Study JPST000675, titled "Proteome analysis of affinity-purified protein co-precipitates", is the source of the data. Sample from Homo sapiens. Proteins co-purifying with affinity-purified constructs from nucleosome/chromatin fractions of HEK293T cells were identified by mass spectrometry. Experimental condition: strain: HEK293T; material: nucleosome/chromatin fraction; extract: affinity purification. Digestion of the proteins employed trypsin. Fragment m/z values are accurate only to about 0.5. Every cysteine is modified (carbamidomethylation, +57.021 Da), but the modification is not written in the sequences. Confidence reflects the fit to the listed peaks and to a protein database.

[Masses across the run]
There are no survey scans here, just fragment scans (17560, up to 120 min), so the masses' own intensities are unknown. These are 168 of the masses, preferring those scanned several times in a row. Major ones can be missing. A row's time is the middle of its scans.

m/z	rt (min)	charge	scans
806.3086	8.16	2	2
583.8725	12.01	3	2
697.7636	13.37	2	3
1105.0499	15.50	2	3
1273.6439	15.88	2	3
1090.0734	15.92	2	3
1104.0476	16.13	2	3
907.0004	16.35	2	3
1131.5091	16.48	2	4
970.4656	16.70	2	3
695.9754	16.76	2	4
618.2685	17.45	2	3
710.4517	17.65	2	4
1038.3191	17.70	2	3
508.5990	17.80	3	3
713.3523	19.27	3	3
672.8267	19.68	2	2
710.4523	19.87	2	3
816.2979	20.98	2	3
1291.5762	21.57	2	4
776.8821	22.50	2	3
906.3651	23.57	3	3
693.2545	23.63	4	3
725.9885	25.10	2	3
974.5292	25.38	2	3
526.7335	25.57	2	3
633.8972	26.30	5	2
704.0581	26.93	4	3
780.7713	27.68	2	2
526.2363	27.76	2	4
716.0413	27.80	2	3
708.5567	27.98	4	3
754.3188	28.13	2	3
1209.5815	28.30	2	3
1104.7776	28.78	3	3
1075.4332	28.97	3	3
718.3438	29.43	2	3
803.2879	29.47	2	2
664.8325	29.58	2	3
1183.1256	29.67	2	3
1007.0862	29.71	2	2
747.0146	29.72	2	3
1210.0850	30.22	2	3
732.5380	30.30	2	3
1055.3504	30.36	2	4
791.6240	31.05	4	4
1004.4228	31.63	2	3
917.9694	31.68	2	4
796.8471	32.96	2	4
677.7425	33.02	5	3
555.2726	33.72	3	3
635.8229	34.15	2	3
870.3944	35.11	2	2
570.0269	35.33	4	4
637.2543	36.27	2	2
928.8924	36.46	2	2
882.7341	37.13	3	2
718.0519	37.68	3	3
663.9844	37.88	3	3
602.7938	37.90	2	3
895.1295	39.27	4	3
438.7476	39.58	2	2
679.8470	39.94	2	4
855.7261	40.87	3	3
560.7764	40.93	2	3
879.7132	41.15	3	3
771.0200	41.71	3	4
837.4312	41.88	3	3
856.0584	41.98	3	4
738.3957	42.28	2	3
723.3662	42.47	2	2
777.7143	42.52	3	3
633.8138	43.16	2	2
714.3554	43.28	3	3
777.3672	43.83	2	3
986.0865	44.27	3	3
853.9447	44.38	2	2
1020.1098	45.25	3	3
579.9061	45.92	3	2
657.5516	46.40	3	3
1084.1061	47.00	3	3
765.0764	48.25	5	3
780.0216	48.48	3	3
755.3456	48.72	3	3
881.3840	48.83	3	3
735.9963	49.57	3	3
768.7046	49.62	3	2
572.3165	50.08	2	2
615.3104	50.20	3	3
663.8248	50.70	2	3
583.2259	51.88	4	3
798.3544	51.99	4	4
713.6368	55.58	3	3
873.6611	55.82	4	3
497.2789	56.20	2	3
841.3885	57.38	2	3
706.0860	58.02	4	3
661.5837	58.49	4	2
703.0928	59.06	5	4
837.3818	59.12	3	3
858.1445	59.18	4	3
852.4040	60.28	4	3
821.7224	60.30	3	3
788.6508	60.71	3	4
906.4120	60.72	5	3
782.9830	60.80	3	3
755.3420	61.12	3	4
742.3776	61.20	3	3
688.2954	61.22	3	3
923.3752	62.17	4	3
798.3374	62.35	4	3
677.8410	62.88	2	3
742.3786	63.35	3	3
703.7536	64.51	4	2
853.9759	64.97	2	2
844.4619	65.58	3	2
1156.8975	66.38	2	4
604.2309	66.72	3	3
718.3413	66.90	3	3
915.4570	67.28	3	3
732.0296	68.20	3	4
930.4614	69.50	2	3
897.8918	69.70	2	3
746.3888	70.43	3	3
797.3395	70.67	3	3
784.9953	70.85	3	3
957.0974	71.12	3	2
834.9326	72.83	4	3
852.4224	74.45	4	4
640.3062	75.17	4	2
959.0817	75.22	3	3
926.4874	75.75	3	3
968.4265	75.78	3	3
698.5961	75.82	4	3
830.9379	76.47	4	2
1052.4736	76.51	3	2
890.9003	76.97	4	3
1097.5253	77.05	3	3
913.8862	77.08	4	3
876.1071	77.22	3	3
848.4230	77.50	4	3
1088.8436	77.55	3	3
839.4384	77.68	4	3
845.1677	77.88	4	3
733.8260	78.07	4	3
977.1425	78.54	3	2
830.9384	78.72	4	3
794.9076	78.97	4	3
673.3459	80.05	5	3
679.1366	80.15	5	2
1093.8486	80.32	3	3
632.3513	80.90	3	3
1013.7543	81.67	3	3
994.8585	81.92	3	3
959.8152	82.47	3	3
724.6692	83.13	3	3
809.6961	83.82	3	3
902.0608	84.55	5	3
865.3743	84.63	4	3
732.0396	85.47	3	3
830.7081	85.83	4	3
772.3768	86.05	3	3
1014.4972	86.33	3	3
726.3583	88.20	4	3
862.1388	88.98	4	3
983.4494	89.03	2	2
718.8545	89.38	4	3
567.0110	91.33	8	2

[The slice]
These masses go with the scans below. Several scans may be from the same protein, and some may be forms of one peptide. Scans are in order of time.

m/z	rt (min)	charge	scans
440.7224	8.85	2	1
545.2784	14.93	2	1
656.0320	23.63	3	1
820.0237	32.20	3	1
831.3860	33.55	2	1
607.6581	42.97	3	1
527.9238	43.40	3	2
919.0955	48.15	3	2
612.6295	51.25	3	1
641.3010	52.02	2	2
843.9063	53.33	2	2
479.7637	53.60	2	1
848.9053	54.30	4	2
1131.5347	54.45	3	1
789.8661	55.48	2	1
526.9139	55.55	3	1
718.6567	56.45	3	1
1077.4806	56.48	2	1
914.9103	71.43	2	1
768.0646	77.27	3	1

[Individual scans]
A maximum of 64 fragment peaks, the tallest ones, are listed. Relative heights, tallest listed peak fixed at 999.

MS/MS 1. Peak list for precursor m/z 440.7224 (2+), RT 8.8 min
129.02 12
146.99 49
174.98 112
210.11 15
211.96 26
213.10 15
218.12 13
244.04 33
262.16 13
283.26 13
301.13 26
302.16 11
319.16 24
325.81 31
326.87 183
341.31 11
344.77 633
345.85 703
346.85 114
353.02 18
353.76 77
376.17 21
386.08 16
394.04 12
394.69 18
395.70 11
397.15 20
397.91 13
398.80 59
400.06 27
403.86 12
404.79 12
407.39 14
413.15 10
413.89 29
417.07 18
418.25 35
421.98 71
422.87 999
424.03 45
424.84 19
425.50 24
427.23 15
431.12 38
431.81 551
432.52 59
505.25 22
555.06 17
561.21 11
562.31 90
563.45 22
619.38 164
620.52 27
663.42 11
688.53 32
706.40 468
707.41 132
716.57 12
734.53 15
Peak identities: b2 (174.98), b3-H2O (244.04), b4-H2O (301.13), b4 (319.16), y8-H2O++ (344.77), y8++ (353.76), b5 (376.17), y4 (418.25), prec-H2O++ (431.81), y5 (505.25), y6 (562.31), y6 isotope (563.45), y7 (619.38), y7 isotope (620.52), y8 (706.40), y8 isotope (707.41)
Call: SSSGGSSLAK, 0.99

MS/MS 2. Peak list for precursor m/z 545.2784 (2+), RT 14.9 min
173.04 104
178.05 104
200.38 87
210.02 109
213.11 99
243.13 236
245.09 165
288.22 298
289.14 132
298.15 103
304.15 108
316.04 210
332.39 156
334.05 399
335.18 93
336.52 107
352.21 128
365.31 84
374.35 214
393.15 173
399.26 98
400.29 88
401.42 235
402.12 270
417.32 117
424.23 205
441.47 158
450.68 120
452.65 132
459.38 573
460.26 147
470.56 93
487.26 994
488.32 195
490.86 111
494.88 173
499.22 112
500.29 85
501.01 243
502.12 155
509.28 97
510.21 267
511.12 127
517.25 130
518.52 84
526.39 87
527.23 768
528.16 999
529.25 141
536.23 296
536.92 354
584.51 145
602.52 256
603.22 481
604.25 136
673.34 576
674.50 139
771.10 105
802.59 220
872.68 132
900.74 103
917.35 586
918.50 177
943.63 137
Peak identities: b2 (173.04), b3 (288.22), y3 (374.35), b4-H2O (399.26), b4 (417.32), y8++ (459.38), y4 (487.26), y9++ (494.88), prec-H2O++ (536.23), y5 (602.52), b6 (603.22), b6 isotope (604.25), y6 (673.34), y6 isotope (674.50), y7 (802.59), b8 (872.68), y8 (917.35), y8 isotope (918.50), b9 (943.63)
Call: TADEADLRAK, 0.99

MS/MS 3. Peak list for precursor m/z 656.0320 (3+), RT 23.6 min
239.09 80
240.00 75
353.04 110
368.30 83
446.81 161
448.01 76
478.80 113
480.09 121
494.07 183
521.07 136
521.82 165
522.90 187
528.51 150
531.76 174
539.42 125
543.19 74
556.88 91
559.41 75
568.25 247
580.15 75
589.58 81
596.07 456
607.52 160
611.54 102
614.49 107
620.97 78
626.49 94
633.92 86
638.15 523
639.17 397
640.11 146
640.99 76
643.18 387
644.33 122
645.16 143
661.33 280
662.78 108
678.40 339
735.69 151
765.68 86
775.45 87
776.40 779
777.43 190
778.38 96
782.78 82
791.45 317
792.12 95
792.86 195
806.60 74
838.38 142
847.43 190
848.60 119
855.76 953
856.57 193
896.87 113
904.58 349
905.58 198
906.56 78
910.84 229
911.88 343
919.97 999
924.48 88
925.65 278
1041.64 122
Peak identities: b2-H2O (239.09), b3-NH3 (368.30), b10++ (531.76), y10++ (556.88), b11++ (596.07), b5 (611.54), y12++ (643.18), y6 (661.33), y13++ (678.40), y7 (776.40), y7 isotope (777.43), y15++ (791.45), y16++ (855.76), b17++ (896.87), y8 (904.58), y8 isotope (905.58), y17++ (919.97), b9 (925.65), y9 (1041.64)
Call: KQQLLATAAHKDSQSIAR, 0.99

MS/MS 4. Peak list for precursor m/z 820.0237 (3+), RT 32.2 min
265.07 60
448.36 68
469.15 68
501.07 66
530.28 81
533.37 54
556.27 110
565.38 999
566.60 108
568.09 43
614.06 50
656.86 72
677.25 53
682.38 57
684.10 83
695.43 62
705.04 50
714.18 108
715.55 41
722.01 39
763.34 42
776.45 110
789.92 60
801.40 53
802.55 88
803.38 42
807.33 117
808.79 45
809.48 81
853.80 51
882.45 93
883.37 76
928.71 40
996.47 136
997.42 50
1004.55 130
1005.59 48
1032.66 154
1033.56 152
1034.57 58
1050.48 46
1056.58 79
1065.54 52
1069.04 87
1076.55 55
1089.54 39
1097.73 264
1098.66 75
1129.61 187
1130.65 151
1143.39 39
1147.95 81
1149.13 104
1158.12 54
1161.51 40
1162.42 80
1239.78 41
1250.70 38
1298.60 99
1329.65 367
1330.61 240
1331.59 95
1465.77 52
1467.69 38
Peak identities: b2 (265.07), y3 (448.36), y9++ (565.38), b6-H2O (677.25), y12-H2O++ (684.10), b6 (695.43), b15-H2O++ (705.04), b15++ (714.18), y14++ (789.92), y6 (807.33), y15-H2O++ (809.48), y17++ (882.45), y19++ (1004.55), y8 (1032.66), y20++ (1069.04), y21++ (1097.73), y9 (1129.61), y9 isotope (1130.65), y22++ (1147.95), b12 (1161.51), b14 (1329.65), b14 isotope (1330.61)
Call: YTGEEDGAGGHSPAPPQTEECLR, 0.99

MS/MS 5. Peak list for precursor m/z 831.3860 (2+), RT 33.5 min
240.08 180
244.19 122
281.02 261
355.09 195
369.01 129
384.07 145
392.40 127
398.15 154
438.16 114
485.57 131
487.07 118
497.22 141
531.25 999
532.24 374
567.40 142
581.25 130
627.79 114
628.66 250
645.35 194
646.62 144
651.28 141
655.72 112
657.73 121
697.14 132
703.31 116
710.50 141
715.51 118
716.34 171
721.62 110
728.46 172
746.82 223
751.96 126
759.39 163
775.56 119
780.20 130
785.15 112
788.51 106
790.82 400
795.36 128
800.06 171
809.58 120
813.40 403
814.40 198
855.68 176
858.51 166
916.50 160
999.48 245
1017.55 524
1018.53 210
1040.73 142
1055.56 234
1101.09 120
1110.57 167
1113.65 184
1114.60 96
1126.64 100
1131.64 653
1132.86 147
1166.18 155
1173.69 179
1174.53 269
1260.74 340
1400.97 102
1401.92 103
Peak identities: b3 (244.19), y5 (531.25), y5 isotope (532.24), y6 (645.35), b8-H2O (728.46), y9 (916.50), b11-H2O (999.48), b11 (1017.55), b11 isotope (1018.53), b12-H2O (1113.65), b12 (1131.64), y11 (1173.69), y12 (1260.74)
Call: GSVSASEQGTLNPTAQD, 0.80 or other, 0.20

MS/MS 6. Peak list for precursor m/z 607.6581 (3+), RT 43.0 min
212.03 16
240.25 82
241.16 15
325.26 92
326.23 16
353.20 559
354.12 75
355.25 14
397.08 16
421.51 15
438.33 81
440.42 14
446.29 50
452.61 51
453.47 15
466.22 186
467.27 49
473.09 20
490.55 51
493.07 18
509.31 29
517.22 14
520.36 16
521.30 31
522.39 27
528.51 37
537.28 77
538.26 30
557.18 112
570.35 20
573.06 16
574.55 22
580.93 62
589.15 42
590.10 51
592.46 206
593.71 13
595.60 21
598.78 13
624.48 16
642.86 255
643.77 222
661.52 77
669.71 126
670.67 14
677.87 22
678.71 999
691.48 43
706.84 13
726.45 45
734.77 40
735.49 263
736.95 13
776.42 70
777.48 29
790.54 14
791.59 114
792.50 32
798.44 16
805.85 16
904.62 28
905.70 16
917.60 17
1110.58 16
Against scan 3, the neutral mass is about 145.12 Da lighter. The peaks in common include that scan's y6, y7, y8, y12++, y13++ and y15++. Moved by the same mass: scan 3's b5 to 466.22 (b4 here).
Peak identities: b2 (240.25), a3 (325.26), b3 (353.20), b3 isotope (354.12), a4 (438.33), y4 (446.29), b4 (466.22), b4 isotope (467.27), a5 (509.31), y9++ (521.30), b5 (537.28), b5 isotope (538.26), y10++ or y5-NH3 (557.18), b11++ (580.93), y11++ (592.46), y12++ (642.86), y6 (661.52), y13-H2O++ or y13-NH3++ (669.71), y13++ (678.71), b7-H2O (691.48), y14++ (734.77), y7 (776.42), y7 isotope (777.48), y15++ (791.59), y8 (904.62), y8 isotope (905.70)
Call: [-17.0265]-QQLLATAAHKDSQSIAR, 0.99

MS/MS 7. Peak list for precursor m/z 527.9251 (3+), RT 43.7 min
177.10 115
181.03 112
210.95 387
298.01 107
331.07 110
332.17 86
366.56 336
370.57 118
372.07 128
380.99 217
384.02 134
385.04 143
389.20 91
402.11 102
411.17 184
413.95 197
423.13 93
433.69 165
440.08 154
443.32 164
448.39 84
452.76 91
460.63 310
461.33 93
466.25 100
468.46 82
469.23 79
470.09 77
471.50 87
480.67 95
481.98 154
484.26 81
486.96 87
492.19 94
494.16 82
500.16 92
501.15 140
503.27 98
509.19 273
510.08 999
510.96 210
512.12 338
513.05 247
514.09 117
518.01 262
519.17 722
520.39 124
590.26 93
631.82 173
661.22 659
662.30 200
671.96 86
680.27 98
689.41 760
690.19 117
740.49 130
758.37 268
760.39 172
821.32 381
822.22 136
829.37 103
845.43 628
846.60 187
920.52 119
Peak identities: y7++ or b6++ (331.07), b7++ (380.99), y8++ (411.17), y9++ or b8++ (460.63), y7 or b6 (661.22), b13++ (689.41), b7 (760.39), y8 (821.32), y8 isotope (822.22), y9 or b8 (920.52)
Call: GNKDVFVCMPTGAGK as its M+1 isotope, 0.99

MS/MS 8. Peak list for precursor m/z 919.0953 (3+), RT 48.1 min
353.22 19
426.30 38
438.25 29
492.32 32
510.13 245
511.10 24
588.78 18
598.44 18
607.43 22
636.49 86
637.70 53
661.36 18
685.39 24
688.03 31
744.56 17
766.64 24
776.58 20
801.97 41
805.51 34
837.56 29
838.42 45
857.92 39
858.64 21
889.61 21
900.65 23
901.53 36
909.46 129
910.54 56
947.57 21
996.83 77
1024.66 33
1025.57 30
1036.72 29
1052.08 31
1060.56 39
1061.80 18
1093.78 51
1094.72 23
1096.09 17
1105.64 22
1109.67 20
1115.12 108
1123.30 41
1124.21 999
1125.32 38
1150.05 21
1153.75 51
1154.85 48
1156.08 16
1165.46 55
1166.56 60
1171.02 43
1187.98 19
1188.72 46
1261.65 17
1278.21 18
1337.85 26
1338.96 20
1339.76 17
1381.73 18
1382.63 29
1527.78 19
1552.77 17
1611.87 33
Peak identities: y4 (426.30), b5-H2O (492.32), b5 (510.13), b5 isotope (511.10), b6 (607.43), y6 (636.49), b13++ (688.03), y15++ (776.58), b15++ (801.97), y9 (909.46), y9 isotope (910.54), b9 (947.57), y10 (1024.66), b20++ (1060.56), y11 (1153.75), y13 (1381.73)
Call: GGEHEPPSRPCGLLDEDGSEPLPGPR, 0.99

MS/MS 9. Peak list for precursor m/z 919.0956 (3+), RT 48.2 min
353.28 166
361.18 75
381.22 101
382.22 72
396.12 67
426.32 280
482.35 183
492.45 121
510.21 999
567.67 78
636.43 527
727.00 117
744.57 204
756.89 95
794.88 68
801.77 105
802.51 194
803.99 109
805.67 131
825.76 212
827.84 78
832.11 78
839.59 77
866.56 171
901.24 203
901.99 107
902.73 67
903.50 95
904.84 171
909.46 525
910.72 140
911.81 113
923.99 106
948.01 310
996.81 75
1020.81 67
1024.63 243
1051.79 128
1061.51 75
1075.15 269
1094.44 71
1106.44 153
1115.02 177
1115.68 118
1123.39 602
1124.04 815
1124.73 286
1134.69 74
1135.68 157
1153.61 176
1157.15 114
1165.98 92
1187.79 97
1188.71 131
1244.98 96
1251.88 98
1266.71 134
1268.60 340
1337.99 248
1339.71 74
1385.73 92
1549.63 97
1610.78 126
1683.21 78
Same precursor as scan 8 and at about the same time. Recurring here: that scan's b5, b15++, y4, y6, y9, y10 and y11.
Peak identities: b4 (381.22), b8++ (396.12), y4 (426.32), b5 (510.21), y6 (636.43), b14++ (744.57), b15++ (801.77), b16++ (866.56), y17++ (904.84), y9 (909.46), b17++ (923.99), y10 (1024.63), y20++ (1075.15), y21++ (1124.04), y11-H2O (1135.68), y11 (1153.61), b22++ (1165.98), y12 (1268.60)
Call: GGEHEPPSRPCGLLDEDGSEPLPGPR, 0.90

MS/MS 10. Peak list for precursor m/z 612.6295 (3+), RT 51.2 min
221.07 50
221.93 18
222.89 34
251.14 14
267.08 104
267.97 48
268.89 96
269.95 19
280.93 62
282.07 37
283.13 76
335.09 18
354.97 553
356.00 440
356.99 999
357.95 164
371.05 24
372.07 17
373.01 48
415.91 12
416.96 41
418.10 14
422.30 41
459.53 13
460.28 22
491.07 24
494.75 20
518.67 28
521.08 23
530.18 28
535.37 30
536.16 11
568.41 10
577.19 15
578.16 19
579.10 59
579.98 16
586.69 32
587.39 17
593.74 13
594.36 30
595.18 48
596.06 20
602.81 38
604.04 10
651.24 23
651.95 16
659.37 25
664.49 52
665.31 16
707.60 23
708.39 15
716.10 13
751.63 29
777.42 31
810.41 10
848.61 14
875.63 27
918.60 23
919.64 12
Peak identities: y3 (422.30), y4 (535.37), y5 (664.49), y5 isotope (665.31), b13++ (751.63), y6 (777.42), b7 (875.63)
Call: TREACEQLAIELSCR, 0.90

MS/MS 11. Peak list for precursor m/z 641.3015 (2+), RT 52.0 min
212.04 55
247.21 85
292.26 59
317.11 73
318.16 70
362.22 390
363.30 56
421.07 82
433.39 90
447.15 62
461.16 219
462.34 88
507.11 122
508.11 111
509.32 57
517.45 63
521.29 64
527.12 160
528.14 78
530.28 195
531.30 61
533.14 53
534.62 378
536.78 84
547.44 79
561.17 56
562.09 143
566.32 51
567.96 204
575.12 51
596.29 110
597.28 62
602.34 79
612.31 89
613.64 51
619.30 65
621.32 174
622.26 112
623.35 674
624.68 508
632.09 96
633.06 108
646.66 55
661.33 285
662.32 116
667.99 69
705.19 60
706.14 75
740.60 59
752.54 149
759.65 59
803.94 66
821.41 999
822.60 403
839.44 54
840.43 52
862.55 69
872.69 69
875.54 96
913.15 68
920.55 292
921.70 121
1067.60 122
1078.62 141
Peak identities: b3 (362.22), b3 isotope (363.30), y5 or a4 (433.39), b4 (461.16), b4 isotope (462.34), y6 (530.28), y6 isotope (531.30), y10++ (534.62), b5 (621.32), y7 (661.33), y7 isotope (662.32), b6 (752.54), y8 (821.41), y8 isotope (822.60), y9 (920.55), y9 isotope (921.70), y10 (1067.60), b10 (1078.62)
Call: DVFVCMPTGAGK, 0.99

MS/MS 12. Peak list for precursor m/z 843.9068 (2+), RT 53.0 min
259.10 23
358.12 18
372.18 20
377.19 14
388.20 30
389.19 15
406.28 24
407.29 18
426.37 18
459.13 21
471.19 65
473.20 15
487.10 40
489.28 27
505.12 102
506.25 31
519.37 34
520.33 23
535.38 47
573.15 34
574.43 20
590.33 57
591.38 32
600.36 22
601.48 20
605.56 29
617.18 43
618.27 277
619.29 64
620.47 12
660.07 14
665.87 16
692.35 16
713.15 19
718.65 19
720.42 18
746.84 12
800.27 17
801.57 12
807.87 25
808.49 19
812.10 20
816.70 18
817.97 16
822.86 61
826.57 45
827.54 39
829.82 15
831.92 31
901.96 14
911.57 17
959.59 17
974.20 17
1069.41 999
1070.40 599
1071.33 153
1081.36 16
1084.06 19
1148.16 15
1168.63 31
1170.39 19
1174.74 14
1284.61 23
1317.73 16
Peak identities: b3 (372.18), b4 (519.37), y9++ (535.38), a5 (590.33), b5-H2O (600.36), b5 (618.27), b5 isotope (619.29), y9 (1069.41), y9 isotope (1070.40), y10 (1168.63)
Call: IEEFVPPDENCPLK, 0.90

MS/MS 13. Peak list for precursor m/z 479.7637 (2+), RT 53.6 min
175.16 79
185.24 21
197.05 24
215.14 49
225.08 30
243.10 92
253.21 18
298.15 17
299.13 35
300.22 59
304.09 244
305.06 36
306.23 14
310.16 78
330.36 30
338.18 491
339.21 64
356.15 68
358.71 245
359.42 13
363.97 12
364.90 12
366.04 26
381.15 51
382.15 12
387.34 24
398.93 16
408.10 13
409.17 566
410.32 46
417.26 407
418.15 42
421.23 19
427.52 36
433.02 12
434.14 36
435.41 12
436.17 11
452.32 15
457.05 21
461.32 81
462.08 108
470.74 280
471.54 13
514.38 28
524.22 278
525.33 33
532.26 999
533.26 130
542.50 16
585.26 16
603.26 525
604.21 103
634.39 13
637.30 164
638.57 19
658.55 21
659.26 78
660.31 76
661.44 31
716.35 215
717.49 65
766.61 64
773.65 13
Peak identities: y1 (175.16), a2 (215.14), b2-H2O (225.08), b2 (243.10), y2 (304.09), b3-H2O (338.18), b3 (356.15), y6++ (358.71), b4-H2O (409.17), b4-H2O isotope (410.32), y3 (417.26), y3 isotope (418.15), prec-H2O++ (470.74), b5-H2O (524.22), b5-H2O isotope (525.33), y4 (532.26), y4 isotope (533.26), y5 (603.26), y5 isotope (604.21), b6-H2O (637.30), y6 (716.35), y6 isotope (717.49)
Call: ELLADLER, 0.99

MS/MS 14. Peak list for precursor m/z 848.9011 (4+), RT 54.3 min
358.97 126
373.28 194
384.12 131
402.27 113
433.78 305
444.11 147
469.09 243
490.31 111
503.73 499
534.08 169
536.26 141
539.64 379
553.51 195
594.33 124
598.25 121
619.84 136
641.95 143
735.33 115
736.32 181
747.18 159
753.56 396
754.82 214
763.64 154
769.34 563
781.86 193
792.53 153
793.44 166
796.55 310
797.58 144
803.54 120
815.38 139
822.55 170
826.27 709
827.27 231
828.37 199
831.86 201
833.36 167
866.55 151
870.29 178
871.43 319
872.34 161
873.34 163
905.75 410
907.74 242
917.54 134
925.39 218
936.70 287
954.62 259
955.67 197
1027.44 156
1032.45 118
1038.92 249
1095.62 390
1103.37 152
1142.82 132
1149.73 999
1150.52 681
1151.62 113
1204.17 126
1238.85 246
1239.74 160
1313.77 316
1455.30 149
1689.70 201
Peak identities: y3 (373.28), b8++ (433.78), y4 (444.11), b7-H2O (735.33), b7-NH3 (736.32), b7 (753.56), y7 (769.34), y15++ (792.53), y8 (826.27), y8 isotope (827.27), b8 (866.55), b18++ (905.75), y18++ (936.70), y9 (954.62), y9 isotope (955.67), b11 (1095.62), y22++ (1149.73)
Call: RVESPALLASAPEAEGACPSCEGVQGPPMAPEK, 0.90

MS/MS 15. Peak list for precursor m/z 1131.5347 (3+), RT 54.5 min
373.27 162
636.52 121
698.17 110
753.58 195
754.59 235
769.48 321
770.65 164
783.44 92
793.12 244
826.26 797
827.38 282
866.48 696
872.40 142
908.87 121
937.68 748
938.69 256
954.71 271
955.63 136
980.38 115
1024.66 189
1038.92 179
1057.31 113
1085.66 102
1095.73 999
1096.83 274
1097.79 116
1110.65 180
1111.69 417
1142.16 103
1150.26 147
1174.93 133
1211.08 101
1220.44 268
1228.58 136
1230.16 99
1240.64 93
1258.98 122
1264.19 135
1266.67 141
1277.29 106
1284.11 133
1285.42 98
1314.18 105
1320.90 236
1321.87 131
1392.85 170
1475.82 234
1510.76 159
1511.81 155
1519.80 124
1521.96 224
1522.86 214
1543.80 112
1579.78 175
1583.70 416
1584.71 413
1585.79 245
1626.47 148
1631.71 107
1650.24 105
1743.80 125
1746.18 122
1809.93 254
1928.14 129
The same neutral mass as scan 14, at another charge and at about the same time. Shared peaks include that scan's b7, b8, b11, y3 and y7.
Peak identities: y3 (373.27), b7 (753.58), y7 (769.48), y7 isotope (770.65), b8 (866.48), y16++ (872.40), b9 (937.68), b9 isotope (938.69), b10 (1024.66), b11 (1095.73), b11 isotope (1096.83), y11 (1110.65), b22++ (1142.16), b24++ (1220.44), y24++ (1228.58), y25++ (1264.19), b25++ (1284.11), y26++ (1320.90), b14 (1392.85), b30++ (1510.76), b15 (1521.96), b15 isotope (1522.86), y15 (1583.70), y15 isotope (1584.71), y16 (1743.80), b18 (1809.93)
Call: RVESPALLASAPEAEGACPSCEGVQGPPMAPEK, 0.90

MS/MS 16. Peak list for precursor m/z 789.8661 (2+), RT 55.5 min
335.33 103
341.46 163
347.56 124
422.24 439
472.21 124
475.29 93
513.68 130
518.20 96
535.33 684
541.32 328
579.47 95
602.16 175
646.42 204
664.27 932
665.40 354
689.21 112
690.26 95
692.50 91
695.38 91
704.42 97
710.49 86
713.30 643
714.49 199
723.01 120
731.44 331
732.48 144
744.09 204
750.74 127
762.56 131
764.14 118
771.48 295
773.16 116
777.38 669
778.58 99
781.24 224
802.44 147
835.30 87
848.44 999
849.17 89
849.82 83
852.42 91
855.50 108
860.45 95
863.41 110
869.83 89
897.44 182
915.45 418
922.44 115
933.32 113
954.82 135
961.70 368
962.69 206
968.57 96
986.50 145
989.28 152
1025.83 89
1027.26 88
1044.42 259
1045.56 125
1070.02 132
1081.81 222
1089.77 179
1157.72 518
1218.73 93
Against scan 10, the neutral mass is about 257.15 Da lighter. The peaks in common include that scan's y3, y4, y5 and y6.
Peak identities: y2 (335.33), y3 (422.24), b4-H2O (472.21), y4-NH3 (518.20), y4 (535.33), y5-H2O (646.42), y5 (664.27), y5 isotope (665.40), b6-H2O (713.30), b6-H2O isotope (714.49), b6 (731.44), b6 isotope (732.48), y6 (777.38), prec-H2O++ (781.24), b7 (802.44), y7 (848.44), b8-H2O (897.44), b8 (915.45), y8 (961.70), y8 isotope (962.69), b9 (1044.42), b9 isotope (1045.56), y9 (1089.77), b10 (1157.72), y10 (1218.73)
Call: EACEQLAIELSCR, 0.99

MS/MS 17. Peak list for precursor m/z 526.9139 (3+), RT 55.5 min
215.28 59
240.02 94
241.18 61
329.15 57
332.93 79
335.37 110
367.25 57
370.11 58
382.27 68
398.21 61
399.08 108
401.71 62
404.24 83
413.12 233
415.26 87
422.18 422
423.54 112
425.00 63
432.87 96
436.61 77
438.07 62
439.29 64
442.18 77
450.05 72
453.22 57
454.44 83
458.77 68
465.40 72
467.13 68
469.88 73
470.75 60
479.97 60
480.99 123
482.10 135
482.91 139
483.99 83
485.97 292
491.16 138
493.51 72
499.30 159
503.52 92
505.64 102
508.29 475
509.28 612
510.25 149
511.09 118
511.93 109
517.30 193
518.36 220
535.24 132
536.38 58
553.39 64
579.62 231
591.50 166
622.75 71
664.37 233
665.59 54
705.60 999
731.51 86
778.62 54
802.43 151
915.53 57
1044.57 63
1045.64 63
Same neutral mass as scan 16, in a different charge state and at about the same time. Recurring here: that scan's b6, b7, b8, b9, y2, y3, y4 and y5.
Peak identities: y2 (335.37), b7++ (401.71), y3-H2O (404.24), y3 (422.18), y7++ (425.00), y4-H2O (517.30), y4-NH3 (518.36), y4 (535.24), y4 isotope (536.38), b10++ (579.62), y5 (664.37), b6 (731.51), b7 (802.43), b8 (915.53), b9 (1044.57)
Call: EACEQLAIELSCR, 0.99

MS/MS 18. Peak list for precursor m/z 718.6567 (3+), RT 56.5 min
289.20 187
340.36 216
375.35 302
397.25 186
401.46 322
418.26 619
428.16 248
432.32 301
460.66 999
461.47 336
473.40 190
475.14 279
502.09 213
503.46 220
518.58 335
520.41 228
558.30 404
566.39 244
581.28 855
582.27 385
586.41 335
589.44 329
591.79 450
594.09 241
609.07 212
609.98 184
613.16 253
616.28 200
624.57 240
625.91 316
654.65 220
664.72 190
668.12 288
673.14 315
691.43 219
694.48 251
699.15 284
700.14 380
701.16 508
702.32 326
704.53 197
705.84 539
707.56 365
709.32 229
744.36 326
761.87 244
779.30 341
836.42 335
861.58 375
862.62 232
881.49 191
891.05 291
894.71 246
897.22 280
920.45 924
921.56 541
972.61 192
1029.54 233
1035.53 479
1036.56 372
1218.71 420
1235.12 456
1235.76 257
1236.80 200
Peak identities: y3 (289.20), y4 (418.26), b4 (432.32), y5 (581.28), y5 isotope (582.27), y10++ (591.79), b6 (616.28), y6 (694.48), y13++ (705.84), b7 (744.36), y17-H2O++ (881.49), y8 (920.45), y8 isotope (921.56), y9 (1035.53), y9 isotope (1036.56)
Call: TCIGPSQGNGFDPELYEGGR, 0.99

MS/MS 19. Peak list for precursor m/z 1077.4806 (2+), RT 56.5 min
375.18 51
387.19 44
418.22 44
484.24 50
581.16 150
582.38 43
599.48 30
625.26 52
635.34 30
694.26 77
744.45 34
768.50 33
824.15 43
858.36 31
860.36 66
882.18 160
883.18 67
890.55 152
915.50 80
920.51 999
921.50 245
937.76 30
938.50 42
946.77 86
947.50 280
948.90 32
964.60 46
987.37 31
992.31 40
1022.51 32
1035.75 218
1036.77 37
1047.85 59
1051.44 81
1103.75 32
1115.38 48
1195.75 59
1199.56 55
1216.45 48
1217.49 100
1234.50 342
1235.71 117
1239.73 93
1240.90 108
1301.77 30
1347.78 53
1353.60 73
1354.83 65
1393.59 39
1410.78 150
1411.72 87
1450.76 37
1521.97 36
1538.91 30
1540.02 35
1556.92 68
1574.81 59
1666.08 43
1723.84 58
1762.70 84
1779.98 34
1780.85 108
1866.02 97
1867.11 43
Same neutral mass as scan 18, at another charge and at about the same time. Shared peaks include scan 18's b7, y4, y5, y6, y8 and y9.
Peak identities: b3 (375.18), y4 (418.22), y5 (581.16), y6 (694.26), b7 (744.45), y17++ (890.55), b9 (915.50), y8 (920.51), y8 isotope (921.50), y9 (1035.75), y9 isotope (1036.77), b12-H2O (1216.45), b12-NH3 (1217.49), b12 (1234.50), y11 (1239.73), y12 (1353.60), y13-NH3 (1393.59), y13 (1410.78), y13 isotope (1411.72), y14 (1538.91), y14 isotope (1540.02), b15-NH3 (1556.92), y17-NH3 (1762.70), y17 (1779.98), b17 (1866.02), b17 isotope (1867.11)
Call: TCIGPSQGNGFDPELYEGGR, 0.99

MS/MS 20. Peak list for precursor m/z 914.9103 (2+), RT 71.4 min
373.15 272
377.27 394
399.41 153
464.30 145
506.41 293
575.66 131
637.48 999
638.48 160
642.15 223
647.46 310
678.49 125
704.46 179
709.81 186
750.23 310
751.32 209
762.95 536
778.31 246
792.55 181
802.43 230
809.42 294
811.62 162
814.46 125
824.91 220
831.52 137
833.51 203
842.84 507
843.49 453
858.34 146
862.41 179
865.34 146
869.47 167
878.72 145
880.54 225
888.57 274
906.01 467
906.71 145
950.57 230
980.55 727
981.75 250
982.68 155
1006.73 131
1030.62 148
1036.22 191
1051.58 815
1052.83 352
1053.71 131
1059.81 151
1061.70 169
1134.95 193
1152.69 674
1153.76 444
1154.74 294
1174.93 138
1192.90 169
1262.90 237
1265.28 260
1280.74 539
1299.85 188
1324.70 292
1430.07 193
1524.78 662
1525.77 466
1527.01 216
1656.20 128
Peak identities: y3 (377.27), y4 (506.41), y5 (637.48), y5 isotope (638.48), y6 (750.23), y13++ (762.95), b7 (778.31), b8-H2O (831.52), y14++ (842.84), y7-NH3 (862.41), prec-H2O++ (906.01), b9 (950.57), y8 (980.55), y9 (1051.58), y10 (1152.69), y10 isotope (1153.76), y11 (1280.74), y13 (1524.78), y13 isotope (1525.77)
Call: GSCPFQTATELMETTR, 0.99

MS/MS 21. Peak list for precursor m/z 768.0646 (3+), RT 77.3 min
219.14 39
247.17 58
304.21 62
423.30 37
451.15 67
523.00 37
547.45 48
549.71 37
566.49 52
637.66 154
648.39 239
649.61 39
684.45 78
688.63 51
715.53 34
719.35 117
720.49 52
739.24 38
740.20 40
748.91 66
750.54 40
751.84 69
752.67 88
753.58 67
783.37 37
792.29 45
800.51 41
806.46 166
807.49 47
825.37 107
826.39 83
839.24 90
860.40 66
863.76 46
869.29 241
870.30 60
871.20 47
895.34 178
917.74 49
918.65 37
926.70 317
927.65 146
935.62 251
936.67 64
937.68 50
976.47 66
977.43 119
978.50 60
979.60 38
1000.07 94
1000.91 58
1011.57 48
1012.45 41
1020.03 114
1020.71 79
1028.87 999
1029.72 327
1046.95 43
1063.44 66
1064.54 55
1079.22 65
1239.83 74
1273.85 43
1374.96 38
Peak identities: a2 (219.14), b2 (247.17), b3 (304.21), b4 (451.15), y5 (547.45), y12++ (637.66), y6 (648.39), b12++ (684.45), y7 (719.35), y7 isotope (720.49), b13++ (748.91), y14++ (751.84), b7 (800.51), y8 (806.46), y8 isotope (807.49), y15++ (825.37), y16++ (869.29), y17++ (926.70), y9 (935.62), y9 isotope (936.67), y18++ (1000.07), b9-H2O (1011.57), y19++ or b19++ (1028.87), y10 (1063.44), y10 isotope (1064.54), b11 (1239.83), y12 (1273.85)
Call: VFGFDSFKTPLQESATMAVVK, 0.99

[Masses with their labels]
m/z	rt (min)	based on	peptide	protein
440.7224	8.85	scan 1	SSSGGSSLAK	RECQL5
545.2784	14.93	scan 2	TADEADLRAK	RECQL5
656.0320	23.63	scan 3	KQQLLATAAHKDSQSIAR	RECQL5
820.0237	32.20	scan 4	YTGEEDGAGGHSPAPPQTEECLR	RECQL5
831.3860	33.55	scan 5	GSVSASEQGTLNPTAQD (uncertain)	RECQL5, if the peptide is right
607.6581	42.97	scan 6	[-17.0265]-QQLLATAAHKDSQSIAR	RECQL5
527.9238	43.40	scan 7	GNKDVFVCMPTGAGK as its M+1 isotope	RECQL5
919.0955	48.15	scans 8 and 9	GGEHEPPSRPCGLLDEDGSEPLPGPR	RECQL5
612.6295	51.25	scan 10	TREACEQLAIELSCR	RECQL5
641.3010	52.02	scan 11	DVFVCMPTGAGK	RECQL5
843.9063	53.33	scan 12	IEEFVPPDENCPLK	RECQL5
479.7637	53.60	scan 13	ELLADLER	RECQL5
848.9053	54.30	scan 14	RVESPALLASAPEAEGACPSCEGVQGPPMAPEK	RECQL5
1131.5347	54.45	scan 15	RVESPALLASAPEAEGACPSCEGVQGPPMAPEK	RECQL5
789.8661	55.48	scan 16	EACEQLAIELSCR	RECQL5
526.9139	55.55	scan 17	EACEQLAIELSCR	RECQL5
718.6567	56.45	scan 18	TCIGPSQGNGFDPELYEGGR	RECQL5
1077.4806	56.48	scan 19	TCIGPSQGNGFDPELYEGGR	RECQL5
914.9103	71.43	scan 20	GSCPFQTATELMETTR	RECQL5
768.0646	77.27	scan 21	VFGFDSFKTPLQESATMAVVK	RECQL5

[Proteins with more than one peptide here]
- Scans 1, 2, 3, 4, 6, 7, 8, 9, 10, 11, 12, 13, 14, 15, 16, 17, 18, 19, 20 and 21: 16 peptides of ATP-dependent DNA helicase Q5 (RECQL5, O94762). These scans cover residues 23-58, 111-118, 268-282, 456-475, 522-535, 570-579, 662-677, 688-713, 734-743, 749-766 and 771-826 of its 991 residues. Scan 5 may belong here too.